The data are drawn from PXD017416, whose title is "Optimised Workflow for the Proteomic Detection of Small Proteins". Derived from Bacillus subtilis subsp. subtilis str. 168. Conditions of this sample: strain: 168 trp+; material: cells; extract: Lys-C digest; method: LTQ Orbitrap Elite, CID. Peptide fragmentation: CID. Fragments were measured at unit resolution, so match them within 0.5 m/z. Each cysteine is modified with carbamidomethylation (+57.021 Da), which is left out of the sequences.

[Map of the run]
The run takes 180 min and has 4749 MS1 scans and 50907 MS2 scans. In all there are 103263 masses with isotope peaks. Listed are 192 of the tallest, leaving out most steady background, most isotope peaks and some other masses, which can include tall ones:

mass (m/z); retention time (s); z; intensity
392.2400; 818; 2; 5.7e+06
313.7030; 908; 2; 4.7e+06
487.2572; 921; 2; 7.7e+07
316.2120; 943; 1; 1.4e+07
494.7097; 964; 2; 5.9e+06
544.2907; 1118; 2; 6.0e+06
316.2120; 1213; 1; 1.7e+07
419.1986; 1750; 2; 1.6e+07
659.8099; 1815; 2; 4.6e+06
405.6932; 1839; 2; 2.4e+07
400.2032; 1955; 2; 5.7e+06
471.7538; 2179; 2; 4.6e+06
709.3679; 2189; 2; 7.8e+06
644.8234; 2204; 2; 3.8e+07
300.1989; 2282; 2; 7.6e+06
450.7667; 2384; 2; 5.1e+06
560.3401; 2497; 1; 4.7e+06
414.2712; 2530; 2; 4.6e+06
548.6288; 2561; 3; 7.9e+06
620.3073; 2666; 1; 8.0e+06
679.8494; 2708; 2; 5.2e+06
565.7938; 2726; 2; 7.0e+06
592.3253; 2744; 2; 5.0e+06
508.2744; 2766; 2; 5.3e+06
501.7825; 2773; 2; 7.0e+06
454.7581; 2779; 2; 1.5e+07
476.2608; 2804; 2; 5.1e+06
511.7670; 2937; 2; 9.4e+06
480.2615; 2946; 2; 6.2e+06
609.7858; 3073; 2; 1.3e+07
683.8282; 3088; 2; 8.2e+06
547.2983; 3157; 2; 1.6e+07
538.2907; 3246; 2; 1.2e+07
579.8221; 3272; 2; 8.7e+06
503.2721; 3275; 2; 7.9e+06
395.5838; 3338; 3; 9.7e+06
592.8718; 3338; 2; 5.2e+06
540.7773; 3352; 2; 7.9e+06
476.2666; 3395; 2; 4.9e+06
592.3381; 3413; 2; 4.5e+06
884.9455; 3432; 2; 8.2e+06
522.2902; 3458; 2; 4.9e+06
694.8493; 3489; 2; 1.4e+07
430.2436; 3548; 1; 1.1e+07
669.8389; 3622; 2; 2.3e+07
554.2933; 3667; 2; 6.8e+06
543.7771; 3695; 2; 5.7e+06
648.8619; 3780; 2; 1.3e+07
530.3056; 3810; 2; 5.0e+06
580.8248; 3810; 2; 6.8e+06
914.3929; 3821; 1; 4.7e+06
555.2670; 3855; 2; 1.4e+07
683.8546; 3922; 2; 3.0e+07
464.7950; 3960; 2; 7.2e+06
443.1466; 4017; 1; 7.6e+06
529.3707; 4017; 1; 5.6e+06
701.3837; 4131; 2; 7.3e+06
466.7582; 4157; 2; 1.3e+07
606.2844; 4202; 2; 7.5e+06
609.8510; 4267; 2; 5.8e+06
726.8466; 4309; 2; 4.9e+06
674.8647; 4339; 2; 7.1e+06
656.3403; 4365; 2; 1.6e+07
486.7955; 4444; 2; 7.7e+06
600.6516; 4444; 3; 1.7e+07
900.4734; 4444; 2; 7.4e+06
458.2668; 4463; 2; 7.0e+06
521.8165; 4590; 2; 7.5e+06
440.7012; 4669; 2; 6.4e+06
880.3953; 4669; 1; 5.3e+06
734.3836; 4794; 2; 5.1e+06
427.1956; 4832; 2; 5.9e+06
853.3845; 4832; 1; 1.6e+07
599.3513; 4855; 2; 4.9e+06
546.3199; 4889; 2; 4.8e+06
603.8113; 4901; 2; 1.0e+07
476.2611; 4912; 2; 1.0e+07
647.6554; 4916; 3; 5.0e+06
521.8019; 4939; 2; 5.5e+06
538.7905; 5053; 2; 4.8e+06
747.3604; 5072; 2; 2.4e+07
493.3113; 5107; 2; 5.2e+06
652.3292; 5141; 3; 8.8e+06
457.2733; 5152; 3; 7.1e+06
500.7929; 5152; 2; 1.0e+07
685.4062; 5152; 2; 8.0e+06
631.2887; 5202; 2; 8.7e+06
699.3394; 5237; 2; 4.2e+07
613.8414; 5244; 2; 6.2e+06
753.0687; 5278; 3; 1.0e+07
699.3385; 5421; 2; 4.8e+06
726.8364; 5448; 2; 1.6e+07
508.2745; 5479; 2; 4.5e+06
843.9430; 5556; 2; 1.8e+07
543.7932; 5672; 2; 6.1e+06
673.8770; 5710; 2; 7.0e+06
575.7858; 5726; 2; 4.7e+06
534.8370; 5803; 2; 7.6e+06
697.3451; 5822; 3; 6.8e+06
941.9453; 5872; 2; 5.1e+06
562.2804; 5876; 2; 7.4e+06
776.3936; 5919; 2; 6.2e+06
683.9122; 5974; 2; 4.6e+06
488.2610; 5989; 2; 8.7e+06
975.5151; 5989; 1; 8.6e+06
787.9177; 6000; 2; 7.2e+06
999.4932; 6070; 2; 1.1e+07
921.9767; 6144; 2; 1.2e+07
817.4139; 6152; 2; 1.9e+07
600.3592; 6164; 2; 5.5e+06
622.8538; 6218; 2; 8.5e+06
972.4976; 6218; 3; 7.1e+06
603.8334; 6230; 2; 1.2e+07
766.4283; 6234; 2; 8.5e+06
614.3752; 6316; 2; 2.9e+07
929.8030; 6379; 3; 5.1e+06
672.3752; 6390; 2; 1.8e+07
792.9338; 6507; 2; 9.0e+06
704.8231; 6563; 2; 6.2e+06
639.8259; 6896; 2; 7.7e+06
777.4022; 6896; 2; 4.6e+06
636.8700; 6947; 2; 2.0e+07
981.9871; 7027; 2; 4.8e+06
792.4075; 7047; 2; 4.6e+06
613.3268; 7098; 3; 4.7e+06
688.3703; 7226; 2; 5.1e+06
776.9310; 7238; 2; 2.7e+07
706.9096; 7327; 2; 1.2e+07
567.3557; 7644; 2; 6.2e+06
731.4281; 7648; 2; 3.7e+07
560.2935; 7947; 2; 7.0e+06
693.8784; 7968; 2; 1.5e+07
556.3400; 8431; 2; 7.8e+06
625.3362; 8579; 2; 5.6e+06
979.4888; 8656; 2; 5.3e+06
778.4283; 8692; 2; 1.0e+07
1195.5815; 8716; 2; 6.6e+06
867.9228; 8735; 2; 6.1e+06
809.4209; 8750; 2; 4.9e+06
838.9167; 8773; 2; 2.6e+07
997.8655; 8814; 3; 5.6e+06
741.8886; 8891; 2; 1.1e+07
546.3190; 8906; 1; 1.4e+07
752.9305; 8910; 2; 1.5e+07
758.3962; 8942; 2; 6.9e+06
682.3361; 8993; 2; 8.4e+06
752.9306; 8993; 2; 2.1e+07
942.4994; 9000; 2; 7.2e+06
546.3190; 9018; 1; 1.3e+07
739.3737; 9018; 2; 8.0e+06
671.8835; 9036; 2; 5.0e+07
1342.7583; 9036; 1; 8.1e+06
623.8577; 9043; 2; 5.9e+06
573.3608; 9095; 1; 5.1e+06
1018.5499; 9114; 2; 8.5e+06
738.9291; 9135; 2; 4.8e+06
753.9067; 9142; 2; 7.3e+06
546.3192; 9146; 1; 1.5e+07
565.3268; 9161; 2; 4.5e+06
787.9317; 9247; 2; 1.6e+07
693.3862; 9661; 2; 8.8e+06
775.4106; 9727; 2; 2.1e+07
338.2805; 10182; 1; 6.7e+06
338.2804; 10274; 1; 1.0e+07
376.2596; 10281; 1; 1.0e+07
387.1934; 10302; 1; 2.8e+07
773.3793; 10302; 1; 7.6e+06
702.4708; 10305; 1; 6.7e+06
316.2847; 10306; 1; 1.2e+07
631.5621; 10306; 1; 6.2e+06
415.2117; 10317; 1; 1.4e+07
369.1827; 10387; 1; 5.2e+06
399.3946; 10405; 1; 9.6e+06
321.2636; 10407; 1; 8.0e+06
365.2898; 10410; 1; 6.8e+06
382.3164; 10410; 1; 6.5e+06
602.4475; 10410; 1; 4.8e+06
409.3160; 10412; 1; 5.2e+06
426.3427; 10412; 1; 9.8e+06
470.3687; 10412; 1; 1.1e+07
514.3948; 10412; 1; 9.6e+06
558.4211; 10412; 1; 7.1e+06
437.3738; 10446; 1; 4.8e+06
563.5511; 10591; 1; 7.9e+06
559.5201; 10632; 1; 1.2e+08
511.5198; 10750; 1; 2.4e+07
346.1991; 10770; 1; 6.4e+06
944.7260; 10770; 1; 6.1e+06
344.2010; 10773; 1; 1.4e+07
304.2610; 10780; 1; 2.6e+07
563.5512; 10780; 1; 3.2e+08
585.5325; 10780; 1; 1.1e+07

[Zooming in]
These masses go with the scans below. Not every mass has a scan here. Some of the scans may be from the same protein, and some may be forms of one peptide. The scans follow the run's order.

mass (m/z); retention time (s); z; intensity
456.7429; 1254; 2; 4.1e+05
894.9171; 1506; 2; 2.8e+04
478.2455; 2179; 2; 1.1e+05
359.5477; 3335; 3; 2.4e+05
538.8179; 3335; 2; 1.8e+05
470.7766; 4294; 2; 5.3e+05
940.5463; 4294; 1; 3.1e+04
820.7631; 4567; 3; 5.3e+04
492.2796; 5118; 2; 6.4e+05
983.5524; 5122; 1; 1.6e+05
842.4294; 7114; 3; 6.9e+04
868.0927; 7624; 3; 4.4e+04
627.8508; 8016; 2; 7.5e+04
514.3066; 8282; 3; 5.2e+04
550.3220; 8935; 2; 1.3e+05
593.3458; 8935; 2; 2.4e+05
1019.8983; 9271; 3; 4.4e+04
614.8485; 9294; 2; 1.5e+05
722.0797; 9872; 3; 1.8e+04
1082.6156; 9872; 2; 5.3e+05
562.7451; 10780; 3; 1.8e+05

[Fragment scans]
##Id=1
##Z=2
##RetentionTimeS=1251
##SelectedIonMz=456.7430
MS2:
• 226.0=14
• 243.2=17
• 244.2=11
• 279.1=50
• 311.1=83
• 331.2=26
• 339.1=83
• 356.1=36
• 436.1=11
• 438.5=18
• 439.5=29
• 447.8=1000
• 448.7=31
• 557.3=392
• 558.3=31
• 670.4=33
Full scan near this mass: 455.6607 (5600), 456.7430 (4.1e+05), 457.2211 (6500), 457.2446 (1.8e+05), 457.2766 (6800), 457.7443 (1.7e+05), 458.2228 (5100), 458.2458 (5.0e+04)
Peaks accounted for:
243.2  b2
244.2  y2
279.1  y5++
331.2  y3
339.1  b3-NH3
356.1  b3
447.8  precursor-H2O++
557.3  y5
558.3  y5 isotope
670.4  y6
Potential peptides:
* QNLPESPK (secure, 98%)
From: Purine nucleoside phosphorylase 1 (punA, P46354)

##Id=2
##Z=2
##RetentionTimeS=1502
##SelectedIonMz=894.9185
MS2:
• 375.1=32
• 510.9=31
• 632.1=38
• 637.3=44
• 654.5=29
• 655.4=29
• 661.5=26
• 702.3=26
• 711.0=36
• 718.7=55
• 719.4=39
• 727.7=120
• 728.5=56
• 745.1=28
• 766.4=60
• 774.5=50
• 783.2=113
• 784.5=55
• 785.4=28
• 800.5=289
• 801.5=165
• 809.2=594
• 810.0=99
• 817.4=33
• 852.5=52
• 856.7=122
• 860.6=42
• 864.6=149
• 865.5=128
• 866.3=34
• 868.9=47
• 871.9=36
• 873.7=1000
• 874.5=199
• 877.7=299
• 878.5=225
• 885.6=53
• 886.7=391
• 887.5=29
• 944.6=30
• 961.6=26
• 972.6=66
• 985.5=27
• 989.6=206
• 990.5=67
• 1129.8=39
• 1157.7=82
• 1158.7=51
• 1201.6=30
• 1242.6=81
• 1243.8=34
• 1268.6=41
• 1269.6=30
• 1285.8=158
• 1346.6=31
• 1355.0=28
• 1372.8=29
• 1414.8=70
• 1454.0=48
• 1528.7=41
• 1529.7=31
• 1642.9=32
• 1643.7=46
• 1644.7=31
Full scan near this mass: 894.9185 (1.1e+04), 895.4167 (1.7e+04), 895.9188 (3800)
Peaks accounted for:
727.7  y13++
774.5  b6
800.5  y7
801.5  y7 isotope
809.2  y14++
885.6  b7-NH3
961.6  a8
972.6  b8-NH3
989.6  b8
990.5  b8 isotope
1157.7  b10
1158.7  b10 isotope
1268.6  b11-NH3
1269.6  b11-NH3 isotope
1285.8  b11
1414.8  b12
1642.9  b14
Potential peptides:
* [+43.0058]-EYPRANQSPAQENNK (probable, 85%)
From: Type II restriction enzyme BsuMI component YdiR (ydiR, O35025)

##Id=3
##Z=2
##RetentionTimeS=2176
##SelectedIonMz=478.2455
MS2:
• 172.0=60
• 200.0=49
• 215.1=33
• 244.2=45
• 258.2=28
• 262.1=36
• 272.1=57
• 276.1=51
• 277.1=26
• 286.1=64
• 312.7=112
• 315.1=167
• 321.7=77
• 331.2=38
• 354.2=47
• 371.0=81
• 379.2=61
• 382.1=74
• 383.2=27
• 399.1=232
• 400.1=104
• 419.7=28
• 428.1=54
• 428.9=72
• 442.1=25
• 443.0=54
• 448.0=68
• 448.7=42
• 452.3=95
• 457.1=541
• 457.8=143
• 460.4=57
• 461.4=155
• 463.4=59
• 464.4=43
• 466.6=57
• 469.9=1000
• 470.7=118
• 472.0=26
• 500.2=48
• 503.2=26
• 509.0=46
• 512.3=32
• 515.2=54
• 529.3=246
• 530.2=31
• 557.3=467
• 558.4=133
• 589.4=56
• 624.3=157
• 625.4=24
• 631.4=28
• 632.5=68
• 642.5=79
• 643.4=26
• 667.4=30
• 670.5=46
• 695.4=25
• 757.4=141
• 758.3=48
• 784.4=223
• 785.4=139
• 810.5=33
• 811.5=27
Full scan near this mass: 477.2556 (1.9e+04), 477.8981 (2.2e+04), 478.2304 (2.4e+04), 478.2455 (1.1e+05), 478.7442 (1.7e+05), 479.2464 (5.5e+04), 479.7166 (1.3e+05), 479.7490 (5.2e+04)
Against scan 1, the neutral mass is about 43.00 Da heavier. Recurring here: scan 1's y2, y3, y5 and y6. Moved by the same mass: that scan's b2 to 286.1, b3 to 399.1.
Peaks accounted for:
172.0  b1
244.2  y2
258.2  a2
286.1  b2
331.2  y3
382.1  b3-NH3
383.2  b3-NH3 isotope
399.1  b3
442.1  y4-H2O
460.4  y4
557.3  y5
558.4  y5 isotope
670.5  y6
695.4  b6-NH3
784.4  y7
785.4  y7 isotope
Potential peptides:
* [+43.0058]-QNLPESPK (probable, 90%)
From: Purine nucleoside phosphorylase 1 (punA, P46354)

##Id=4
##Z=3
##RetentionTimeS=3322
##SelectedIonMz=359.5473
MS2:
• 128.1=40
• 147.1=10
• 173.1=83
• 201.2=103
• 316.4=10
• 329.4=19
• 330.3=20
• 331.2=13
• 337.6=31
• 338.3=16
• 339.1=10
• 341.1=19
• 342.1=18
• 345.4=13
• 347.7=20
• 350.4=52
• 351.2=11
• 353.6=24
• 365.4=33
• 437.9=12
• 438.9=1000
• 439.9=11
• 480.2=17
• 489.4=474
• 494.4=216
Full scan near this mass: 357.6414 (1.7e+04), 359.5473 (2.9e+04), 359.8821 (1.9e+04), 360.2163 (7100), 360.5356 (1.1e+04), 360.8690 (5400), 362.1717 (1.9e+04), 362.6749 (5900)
Peaks accounted for:
173.1  a2
201.2  b2
330.3  b3-H2O
353.6  precursor-H2O+++
365.4  y6++
438.9  y7++
489.4  y8++
Potential peptides:
* VTFPVRVMK (secure, 99%)
From: Purine nucleoside phosphorylase 1 (punA, P46354)

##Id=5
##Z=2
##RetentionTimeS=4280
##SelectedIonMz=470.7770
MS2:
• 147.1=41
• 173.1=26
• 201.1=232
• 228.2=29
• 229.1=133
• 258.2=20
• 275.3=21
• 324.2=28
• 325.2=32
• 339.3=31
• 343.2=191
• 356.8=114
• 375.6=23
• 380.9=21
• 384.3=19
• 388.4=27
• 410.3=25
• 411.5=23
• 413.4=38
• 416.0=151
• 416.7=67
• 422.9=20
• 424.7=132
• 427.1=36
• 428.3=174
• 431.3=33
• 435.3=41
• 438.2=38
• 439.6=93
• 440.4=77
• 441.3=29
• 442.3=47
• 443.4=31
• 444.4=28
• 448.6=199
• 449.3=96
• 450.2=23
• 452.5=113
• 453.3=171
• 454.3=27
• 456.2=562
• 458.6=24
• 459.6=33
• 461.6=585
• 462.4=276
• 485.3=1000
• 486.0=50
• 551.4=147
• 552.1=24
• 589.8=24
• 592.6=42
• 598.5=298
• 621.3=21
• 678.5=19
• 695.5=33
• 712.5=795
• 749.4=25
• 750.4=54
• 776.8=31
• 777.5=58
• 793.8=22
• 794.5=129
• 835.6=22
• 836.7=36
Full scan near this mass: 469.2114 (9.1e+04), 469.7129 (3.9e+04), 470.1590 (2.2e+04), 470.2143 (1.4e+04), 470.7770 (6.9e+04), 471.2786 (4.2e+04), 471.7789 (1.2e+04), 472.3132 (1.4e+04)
Peaks accounted for:
147.1  y1
201.1  a2
229.1  b2
258.2  y2-NH3
275.3  y2
325.2  b3-H2O
343.2  b3
356.8  y6++
428.3  a4
438.2  b4-H2O
456.2  b4
461.6  precursor-H2O++
485.3  y4
598.5  y5
695.5  y6-NH3
712.5  y6
777.5  b7-NH3
794.5  b7
Potential peptides:
* DLNIPIQK (secure, 99%)
From: Purine nucleoside phosphorylase 1 (punA, P46354)

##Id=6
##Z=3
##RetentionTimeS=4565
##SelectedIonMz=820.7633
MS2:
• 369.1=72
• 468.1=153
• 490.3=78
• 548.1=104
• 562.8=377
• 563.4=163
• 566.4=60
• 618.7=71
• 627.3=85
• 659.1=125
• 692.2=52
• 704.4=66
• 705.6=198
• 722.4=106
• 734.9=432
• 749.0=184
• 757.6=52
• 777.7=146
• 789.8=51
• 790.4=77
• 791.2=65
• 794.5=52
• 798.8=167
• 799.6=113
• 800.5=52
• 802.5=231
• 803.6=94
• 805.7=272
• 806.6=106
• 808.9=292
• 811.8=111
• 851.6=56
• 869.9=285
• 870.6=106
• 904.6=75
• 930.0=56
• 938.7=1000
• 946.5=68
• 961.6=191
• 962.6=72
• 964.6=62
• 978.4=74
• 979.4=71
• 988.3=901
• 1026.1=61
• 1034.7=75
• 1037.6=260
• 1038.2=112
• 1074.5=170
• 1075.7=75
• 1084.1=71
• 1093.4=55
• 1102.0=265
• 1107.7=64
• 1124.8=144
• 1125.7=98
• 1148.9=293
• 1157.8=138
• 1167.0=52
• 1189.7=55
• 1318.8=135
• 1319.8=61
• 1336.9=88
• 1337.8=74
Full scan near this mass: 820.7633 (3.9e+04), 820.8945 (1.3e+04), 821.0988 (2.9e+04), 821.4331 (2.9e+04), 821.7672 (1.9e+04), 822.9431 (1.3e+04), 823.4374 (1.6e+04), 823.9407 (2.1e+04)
Peaks accounted for:
369.1  b4-H2O
468.1  b5-H2O
562.8  y10++
627.3  y11++
659.1  y18+++
692.2  y19+++
704.4  b7-H2O
705.6  y13++
722.4  b7
734.9  y21+++
749.0  y14++
805.7  y15++
851.6  b8
869.9  y16++
938.7  y17++
946.5  b9-H2O
964.6  b9
988.3  y18++
1037.6  y19++
1084.1  b21-H2O++
1102.0  y21++
1107.7  y10-NH3
1124.8  y10
1125.7  y10 isotope
1148.9  b22-H2O++
1336.9  b13
1337.8  b13 isotope
Potential peptides:
* EEGAVVHELSGVEPNPRLATVEK (secure, 99%)
From: Probable NADH-dependent butanol dehydrogenase 2 (yugK, O05240)

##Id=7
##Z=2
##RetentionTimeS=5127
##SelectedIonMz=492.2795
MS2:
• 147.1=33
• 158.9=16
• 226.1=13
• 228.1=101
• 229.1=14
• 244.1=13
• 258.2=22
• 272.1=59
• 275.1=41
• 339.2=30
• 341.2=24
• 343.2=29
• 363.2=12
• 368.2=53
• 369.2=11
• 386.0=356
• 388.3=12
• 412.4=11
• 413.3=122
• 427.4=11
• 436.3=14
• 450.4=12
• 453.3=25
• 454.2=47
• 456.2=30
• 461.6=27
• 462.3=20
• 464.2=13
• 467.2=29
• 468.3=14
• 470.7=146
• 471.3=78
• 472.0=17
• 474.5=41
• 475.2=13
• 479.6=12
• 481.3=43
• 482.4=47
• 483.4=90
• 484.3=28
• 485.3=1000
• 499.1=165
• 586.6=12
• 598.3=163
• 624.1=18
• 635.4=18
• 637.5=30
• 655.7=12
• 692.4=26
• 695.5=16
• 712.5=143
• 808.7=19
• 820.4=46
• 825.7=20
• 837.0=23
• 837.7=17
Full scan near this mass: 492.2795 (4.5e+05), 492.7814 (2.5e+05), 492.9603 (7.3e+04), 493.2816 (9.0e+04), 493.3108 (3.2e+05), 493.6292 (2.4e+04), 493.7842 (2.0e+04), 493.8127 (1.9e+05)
Compared with scan 5, this peptide measures about 43.00 Da heavier. Shared peaks include scan 5's y1, y2, y4, y5 and y6. Moved by the same mass: scan 5's b2 to 272.1, b3 to 386.0, b4 to 499.1.
Peaks accounted for:
147.1  y1
258.2  y2-NH3
272.1  b2
275.1  y2
368.2  b3-H2O
386.0  b3
413.3  y7++
471.3  a4
481.3  b4-H2O
483.4  precursor-H2O++
485.3  y4
499.1  b4
598.3  y5
692.4  b6-NH3
712.5  y6
820.4  b7-NH3
Potential peptides:
* [+43.0058]-DLNIPIQK (probable, 85%)
From: Purine nucleoside phosphorylase 1 (punA, P46354)

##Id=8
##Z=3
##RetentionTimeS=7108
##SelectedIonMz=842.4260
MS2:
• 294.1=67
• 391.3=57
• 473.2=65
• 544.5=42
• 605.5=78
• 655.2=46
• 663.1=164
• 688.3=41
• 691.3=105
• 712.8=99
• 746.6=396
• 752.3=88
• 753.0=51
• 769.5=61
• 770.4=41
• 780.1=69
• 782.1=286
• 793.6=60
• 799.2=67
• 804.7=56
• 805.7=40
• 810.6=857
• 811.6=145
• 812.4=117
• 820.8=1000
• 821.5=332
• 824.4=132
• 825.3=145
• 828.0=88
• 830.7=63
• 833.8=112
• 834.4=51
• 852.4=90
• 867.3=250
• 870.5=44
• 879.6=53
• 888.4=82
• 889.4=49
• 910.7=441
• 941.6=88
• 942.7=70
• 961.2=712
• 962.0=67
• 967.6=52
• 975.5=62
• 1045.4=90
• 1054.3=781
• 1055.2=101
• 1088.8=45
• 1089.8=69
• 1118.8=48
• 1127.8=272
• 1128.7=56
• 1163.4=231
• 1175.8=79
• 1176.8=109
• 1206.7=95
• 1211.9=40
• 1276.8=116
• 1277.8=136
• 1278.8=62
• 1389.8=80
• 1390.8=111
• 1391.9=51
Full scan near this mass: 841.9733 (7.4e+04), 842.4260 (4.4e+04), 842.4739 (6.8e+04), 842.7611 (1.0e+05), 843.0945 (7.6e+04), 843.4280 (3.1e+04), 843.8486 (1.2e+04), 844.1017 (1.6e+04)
Peaks accounted for:
605.5  b5
746.6  y13++
752.3  y20+++
780.1  b15++
782.1  y14++
810.6  y15++
834.4  y7-H2O
852.4  y7
867.3  y16++
888.4  b8-H2O
889.4  b8-H2O isotope
910.7  y17++
961.2  y18++
1054.3  y19++
1127.8  y20++
1163.4  y21++
1206.7  y22++
Potential peptides:
* LSAFWTSLGAPSRLADYNIGEEK (secure, 99%)
From: Probable NADH-dependent butanol dehydrogenase 2 (yugK, O05240)

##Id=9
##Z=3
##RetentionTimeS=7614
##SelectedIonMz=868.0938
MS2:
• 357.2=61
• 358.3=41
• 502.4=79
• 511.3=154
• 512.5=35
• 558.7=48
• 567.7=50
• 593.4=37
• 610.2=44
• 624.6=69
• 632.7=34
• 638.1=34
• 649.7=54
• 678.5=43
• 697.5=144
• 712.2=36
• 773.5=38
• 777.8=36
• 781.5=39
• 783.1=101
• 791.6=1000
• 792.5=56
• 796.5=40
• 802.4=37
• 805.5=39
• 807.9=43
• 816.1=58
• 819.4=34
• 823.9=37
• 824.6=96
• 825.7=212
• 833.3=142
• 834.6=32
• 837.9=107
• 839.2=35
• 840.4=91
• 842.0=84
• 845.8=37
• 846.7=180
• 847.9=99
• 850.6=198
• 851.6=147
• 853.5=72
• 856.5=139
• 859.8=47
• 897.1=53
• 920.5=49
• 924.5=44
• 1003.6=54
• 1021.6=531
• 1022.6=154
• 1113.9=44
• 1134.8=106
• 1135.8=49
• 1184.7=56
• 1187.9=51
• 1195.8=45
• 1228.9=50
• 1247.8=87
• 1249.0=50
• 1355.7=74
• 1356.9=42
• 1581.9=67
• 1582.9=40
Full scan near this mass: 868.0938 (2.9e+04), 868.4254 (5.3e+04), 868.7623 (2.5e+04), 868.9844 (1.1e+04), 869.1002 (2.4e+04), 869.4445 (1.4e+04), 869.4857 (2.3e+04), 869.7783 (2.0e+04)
Peaks accounted for:
511.3  b8++ or y11++
624.6  b10++
678.5  y14++
697.5  y7
773.5  b6-H2O
796.5  y8
833.3  y17-H2O++
840.4  b14++
842.0  y17++
853.5  y9
920.5  b7
924.5  y10
1021.6  y11
1022.6  y11 isotope
1134.8  b9 or b21++
1184.7  y12
1228.9  b23++
1247.8  b10
1355.7  y14
1356.9  y14 isotope
Potential peptides:
* [+43.0058]-RLEDAYETLLGNYPAGVSSTSTSK (favoured, 80%)
From: Type II restriction enzyme BsuMI component YdiR (ydiR, O35025), if the peptide is right

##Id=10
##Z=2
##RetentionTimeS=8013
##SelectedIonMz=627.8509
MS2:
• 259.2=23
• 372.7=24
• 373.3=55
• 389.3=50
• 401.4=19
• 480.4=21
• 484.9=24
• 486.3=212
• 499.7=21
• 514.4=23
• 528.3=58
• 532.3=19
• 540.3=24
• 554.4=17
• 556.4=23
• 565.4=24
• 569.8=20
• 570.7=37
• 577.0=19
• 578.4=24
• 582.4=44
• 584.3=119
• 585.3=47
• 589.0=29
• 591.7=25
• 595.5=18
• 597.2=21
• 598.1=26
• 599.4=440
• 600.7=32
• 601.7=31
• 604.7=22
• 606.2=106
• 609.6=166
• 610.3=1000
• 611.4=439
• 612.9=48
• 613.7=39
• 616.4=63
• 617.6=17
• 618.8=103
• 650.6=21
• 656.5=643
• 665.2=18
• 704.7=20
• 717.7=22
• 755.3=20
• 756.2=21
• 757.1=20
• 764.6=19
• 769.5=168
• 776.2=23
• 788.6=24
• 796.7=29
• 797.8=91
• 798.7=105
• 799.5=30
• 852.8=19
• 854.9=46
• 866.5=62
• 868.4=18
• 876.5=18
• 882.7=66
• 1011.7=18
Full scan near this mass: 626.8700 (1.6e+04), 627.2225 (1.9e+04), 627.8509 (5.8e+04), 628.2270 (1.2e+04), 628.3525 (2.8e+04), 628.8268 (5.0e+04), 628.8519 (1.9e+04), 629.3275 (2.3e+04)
Peaks accounted for:
373.3  b3
389.3  y3
486.3  b4
599.4  b5
618.8  precursor-H2O++
656.5  y6
769.5  y7
866.5  b8
882.7  y8
Potential peptides:
* [+43.0058]-AEELIPGIELK (probable, 90%)
From: Type II restriction enzyme BsuMI component YdiR (ydiR, O35025)

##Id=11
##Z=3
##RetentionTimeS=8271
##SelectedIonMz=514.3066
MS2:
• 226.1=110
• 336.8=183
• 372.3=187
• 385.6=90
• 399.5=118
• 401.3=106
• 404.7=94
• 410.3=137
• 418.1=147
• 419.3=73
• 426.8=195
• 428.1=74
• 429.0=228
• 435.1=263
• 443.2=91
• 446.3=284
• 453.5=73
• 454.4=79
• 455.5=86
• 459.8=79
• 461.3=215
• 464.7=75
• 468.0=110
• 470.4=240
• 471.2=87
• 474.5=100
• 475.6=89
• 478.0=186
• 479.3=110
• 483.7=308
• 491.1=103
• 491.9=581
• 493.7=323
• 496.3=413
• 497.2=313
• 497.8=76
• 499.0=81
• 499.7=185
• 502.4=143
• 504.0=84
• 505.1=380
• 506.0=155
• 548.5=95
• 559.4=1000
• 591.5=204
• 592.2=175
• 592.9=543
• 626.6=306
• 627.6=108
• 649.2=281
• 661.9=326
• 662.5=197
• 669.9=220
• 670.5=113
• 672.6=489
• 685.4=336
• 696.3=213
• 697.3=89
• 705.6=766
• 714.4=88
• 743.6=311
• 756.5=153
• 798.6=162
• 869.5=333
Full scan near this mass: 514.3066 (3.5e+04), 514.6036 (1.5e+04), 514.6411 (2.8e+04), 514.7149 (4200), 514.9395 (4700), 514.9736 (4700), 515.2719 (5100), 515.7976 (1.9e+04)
Peaks accounted for:
336.8  y6++
372.3  y7++
429.0  y8++
446.3  y4
454.4  b4-NH3
491.9  b9++
548.5  b10++
559.4  y5
626.6  b11++
661.9  b12++
672.6  y6
685.4  b6
705.6  b13++
714.4  y13++
743.6  y7
798.6  b7
869.5  b8
Potential peptides:
* LNKDDVLAILRASL (secure, 99%)
From: Probable NADH-dependent butanol dehydrogenase 2 (yugK, O05240)

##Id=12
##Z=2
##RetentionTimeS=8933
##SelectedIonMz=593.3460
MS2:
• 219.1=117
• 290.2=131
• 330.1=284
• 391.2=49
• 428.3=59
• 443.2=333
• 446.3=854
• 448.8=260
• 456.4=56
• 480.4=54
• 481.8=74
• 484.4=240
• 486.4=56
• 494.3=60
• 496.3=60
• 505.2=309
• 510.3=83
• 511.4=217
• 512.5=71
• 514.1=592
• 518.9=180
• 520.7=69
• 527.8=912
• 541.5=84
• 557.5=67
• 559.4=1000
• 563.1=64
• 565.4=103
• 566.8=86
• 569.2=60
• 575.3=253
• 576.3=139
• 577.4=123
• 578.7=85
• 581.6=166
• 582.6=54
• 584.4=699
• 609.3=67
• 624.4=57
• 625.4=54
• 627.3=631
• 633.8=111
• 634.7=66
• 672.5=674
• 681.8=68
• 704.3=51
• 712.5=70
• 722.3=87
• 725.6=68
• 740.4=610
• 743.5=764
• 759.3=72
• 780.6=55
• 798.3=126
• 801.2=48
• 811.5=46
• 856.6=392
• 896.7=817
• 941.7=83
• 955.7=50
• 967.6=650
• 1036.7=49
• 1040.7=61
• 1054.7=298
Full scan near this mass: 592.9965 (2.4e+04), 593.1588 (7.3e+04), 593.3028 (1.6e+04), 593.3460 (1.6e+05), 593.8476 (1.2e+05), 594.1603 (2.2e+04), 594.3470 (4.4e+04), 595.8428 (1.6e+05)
Compared with scan 11, this peptide measures about 355.22 Da lighter. The peaks in common include that scan's y4, y5, y6 and y7. Shifted by that mass, divided by the ion's charge: scan 11's b6 to 330.1 (b3 here), b7 to 443.2 (b4 here), b11++ to 448.8 (b8++ here), b12++ to 484.4 (b9++ here), b13++ to 527.8 (b10++ here).
Peaks accounted for:
219.1  y2
290.2  y3
330.1  b3
428.3  y4-H2O
443.2  b4
446.3  y4
448.8  b8++
484.4  b9++
486.4  a5
496.3  b5-H2O
527.8  b10++
559.4  y5
584.4  precursor-H2O++
609.3  b6-H2O
627.3  b6
672.5  y6
725.6  y7-H2O
740.4  b7
743.5  y7
856.6  y8
955.7  y9
967.6  b9
1036.7  b10-H2O
1054.7  b10
Potential peptides:
* DDVLAILRASL (secure, 99%)
From: Probable NADH-dependent butanol dehydrogenase 2 (yugK, O05240)

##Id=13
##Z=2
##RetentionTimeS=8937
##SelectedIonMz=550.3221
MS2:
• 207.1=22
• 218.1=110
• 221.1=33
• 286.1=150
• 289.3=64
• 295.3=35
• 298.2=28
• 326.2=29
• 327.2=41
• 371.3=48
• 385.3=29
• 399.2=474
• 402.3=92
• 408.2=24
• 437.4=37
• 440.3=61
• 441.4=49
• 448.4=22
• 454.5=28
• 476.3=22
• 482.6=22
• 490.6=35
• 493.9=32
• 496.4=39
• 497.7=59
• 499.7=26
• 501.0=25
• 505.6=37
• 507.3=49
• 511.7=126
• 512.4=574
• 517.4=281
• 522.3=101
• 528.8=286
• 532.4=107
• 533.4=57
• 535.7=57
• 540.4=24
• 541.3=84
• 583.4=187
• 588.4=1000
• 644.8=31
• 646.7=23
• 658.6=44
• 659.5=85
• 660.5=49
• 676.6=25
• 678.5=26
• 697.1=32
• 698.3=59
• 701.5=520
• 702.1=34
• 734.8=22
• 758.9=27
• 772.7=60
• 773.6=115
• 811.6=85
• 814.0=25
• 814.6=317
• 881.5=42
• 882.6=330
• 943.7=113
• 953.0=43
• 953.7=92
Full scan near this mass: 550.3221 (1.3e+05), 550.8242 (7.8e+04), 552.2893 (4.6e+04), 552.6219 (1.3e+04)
Peaks accounted for:
218.1  y2
286.1  b2
289.3  y3
371.3  a3
385.3  y4-NH3
399.2  b3
402.3  y4
512.4  b4
517.4  y5
541.3  precursor-H2O++
583.4  b5
588.4  y6
701.5  y7
811.6  b7
814.6  y8
882.6  b8
943.7  y9
953.7  b9
Potential peptides:
* [+43.0058]-LELIADIAAK (probable, 90%)
From: Probable NADH-dependent butanol dehydrogenase 2 (yugK, O05240)

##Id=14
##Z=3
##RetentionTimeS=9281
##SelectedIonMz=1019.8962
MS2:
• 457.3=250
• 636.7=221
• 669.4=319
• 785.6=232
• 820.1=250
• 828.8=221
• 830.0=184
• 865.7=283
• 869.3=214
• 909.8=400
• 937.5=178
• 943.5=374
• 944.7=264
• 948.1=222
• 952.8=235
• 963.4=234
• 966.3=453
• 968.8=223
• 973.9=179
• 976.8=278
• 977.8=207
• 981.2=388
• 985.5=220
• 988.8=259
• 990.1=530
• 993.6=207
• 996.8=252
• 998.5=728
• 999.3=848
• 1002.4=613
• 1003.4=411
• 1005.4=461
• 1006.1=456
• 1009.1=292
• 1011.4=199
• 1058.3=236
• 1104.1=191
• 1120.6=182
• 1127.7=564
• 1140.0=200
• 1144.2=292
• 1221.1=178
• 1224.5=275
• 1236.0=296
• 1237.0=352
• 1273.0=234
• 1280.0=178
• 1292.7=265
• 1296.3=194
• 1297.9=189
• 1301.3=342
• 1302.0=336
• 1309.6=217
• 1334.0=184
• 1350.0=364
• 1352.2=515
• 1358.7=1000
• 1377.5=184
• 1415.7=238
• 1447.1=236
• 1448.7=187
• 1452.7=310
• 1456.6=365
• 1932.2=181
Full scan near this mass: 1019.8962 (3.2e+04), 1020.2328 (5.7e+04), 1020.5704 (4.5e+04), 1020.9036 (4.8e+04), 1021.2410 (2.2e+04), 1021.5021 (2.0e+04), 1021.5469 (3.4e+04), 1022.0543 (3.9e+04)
Peaks accounted for:
457.3  y4
909.8  b18++
937.5  b8
943.5  y8
944.7  y8 isotope
966.3  b19++
1058.3  b21++
1127.7  y10
1237.0  b24++
1292.7  b25-NH3++ or b25-H2O++
1297.9  y12
1301.3  b25++
1334.0  b12
1358.7  b26++
1456.6  b28++
Potential peptides:
* [+43.0058]-QNLPESPKIGLILGSGLGILADEIENPVK (favoured, 70%)
* QNLPESPK[+43.0058]IGLILGSGLGILADEIENPVK (outside chance, 15%)
The peaks do not settle the modification site.
From: Purine nucleoside phosphorylase 1 (punA, P46354)

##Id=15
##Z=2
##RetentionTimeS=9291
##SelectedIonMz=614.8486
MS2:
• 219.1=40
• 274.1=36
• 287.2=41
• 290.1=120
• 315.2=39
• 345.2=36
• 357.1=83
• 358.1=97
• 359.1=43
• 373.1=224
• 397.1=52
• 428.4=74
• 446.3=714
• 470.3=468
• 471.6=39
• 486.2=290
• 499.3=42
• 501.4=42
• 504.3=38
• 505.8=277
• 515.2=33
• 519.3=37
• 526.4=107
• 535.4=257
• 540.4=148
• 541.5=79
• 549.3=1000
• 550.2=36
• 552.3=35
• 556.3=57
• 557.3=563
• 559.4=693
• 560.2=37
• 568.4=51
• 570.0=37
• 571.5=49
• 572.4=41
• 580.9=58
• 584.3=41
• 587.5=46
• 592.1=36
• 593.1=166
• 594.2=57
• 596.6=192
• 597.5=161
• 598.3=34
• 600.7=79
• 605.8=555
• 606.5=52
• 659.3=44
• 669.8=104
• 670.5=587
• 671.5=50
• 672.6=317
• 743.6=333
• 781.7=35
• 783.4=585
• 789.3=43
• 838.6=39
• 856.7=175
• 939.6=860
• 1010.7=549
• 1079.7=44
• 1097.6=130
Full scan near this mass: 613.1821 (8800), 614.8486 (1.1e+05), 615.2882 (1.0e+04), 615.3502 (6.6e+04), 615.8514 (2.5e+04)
Against scan 12, the neutral mass is about 43.01 Da heavier. The peaks in common include that scan's y2, y3, y4, y5, y6, y7 and y8. Moved by the same mass, divided by the ion's charge: scan 12's b3 to 373.1, b4 to 486.2, b6 to 670.5, b7 to 783.4, b8++ to 470.3.
Peaks accounted for:
219.1  y2
274.1  b2
290.1  y3
345.2  a3
373.1  b3
446.3  y4
470.3  b8++
486.2  b4
505.8  b9++
549.3  b10++
557.3  b5
559.4  y5
560.2  y5 isotope
605.8  precursor-H2O++
670.5  b6
671.5  b6 isotope
672.6  y6
743.6  y7
783.4  b7
838.6  y8-H2O
856.7  y8
939.6  b8
1010.7  b9
1079.7  b10-H2O
1097.6  b10
Potential peptides:
* [+43.0058]-DDVLAILRASL (probable, 90%)
From: Probable NADH-dependent butanol dehydrogenase 2 (yugK, O05240)

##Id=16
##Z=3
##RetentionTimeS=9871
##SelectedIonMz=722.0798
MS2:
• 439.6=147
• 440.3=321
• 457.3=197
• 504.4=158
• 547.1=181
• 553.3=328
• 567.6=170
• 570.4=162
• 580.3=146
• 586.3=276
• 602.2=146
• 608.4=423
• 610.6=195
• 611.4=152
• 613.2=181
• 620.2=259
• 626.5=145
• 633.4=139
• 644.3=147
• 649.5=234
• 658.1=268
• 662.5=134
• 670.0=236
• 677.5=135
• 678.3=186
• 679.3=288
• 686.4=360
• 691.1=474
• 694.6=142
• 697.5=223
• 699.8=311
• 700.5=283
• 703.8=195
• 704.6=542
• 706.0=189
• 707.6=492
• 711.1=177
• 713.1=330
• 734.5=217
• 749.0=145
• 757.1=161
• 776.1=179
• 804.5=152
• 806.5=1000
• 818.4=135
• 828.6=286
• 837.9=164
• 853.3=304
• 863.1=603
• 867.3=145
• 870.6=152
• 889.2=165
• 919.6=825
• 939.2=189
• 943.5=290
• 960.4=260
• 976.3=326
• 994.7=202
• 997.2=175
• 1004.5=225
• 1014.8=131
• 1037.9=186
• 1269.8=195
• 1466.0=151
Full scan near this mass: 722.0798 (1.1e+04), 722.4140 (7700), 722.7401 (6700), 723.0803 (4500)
Peaks accounted for:
440.3  b4
457.3  y4
553.3  b5
586.3  y5
611.4  b13++
649.5  y12++
697.5  b7
706.0  y13++
734.5  y14++
806.5  y16++
828.6  y7
863.1  y17++
919.6  y18++
943.5  y8
960.4  b19++
976.3  y19++
1004.5  y20++
1014.8  y9
1466.0  b15
Potential peptides:
* [+43.0058]-IGLILGSGLGILADEIENPVK (probable, 85%)
From: Purine nucleoside phosphorylase 1 (punA, P46354)

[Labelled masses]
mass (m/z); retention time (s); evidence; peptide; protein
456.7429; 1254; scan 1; QNLPESPK; punA
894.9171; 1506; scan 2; [+43.0058]-EYPRANQSPAQENNK; ydiR
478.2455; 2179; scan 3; [+43.0058]-QNLPESPK; punA
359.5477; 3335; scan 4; VTFPVRVMK; punA
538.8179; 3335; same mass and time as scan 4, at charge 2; VTFPVRVMK; punA
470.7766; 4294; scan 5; DLNIPIQK; punA
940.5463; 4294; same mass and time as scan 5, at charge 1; DLNIPIQK; punA
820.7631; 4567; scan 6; EEGAVVHELSGVEPNPRLATVEK; yugK
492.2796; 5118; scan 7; [+43.0058]-DLNIPIQK; punA
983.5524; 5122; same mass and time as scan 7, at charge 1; [+43.0058]-DLNIPIQK; punA
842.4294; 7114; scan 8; LSAFWTSLGAPSRLADYNIGEEK; yugK
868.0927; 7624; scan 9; [+43.0058]-RLEDAYETLLGNYPAGVSSTSTSK (uncertain); ydiR, if the peptide is right
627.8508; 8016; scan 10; [+43.0058]-AEELIPGIELK; ydiR
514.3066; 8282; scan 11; LNKDDVLAILRASL; yugK
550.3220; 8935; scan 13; [+43.0058]-LELIADIAAK; yugK
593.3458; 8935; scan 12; DDVLAILRASL; yugK
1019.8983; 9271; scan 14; [+43.0058]-QNLPESPKIGLILGSGLGILADEIENPVK (site uncertain); punA
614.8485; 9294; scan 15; [+43.0058]-DDVLAILRASL; yugK
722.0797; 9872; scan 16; [+43.0058]-IGLILGSGLGILADEIENPVK; punA
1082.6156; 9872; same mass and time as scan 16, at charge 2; [+43.0058]-IGLILGSGLGILADEIENPVK; punA
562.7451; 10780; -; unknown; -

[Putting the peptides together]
- Scans 1, 3, 4, 5, 7, 14 and 16: 5 peptides of Purine nucleoside phosphorylase 1 (punA, P46354). These scans cover residues 14-42, 91-99 and 172-179 of its 271 residues.
- Scans 2 and 10: 2 peptides of Type II restriction enzyme BsuMI component YdiR (ydiR, O35025). These scans cover residues 152-177 of its 313 residues. Scan 9 may belong here too.
- Scans 6, 8, 11, 12, 13 and 15: 5 peptides of Probable NADH-dependent butanol dehydrogenase 2 (yugK, O05240). These scans cover residues 57-79, 332-364 and 377-390 of its 390 residues.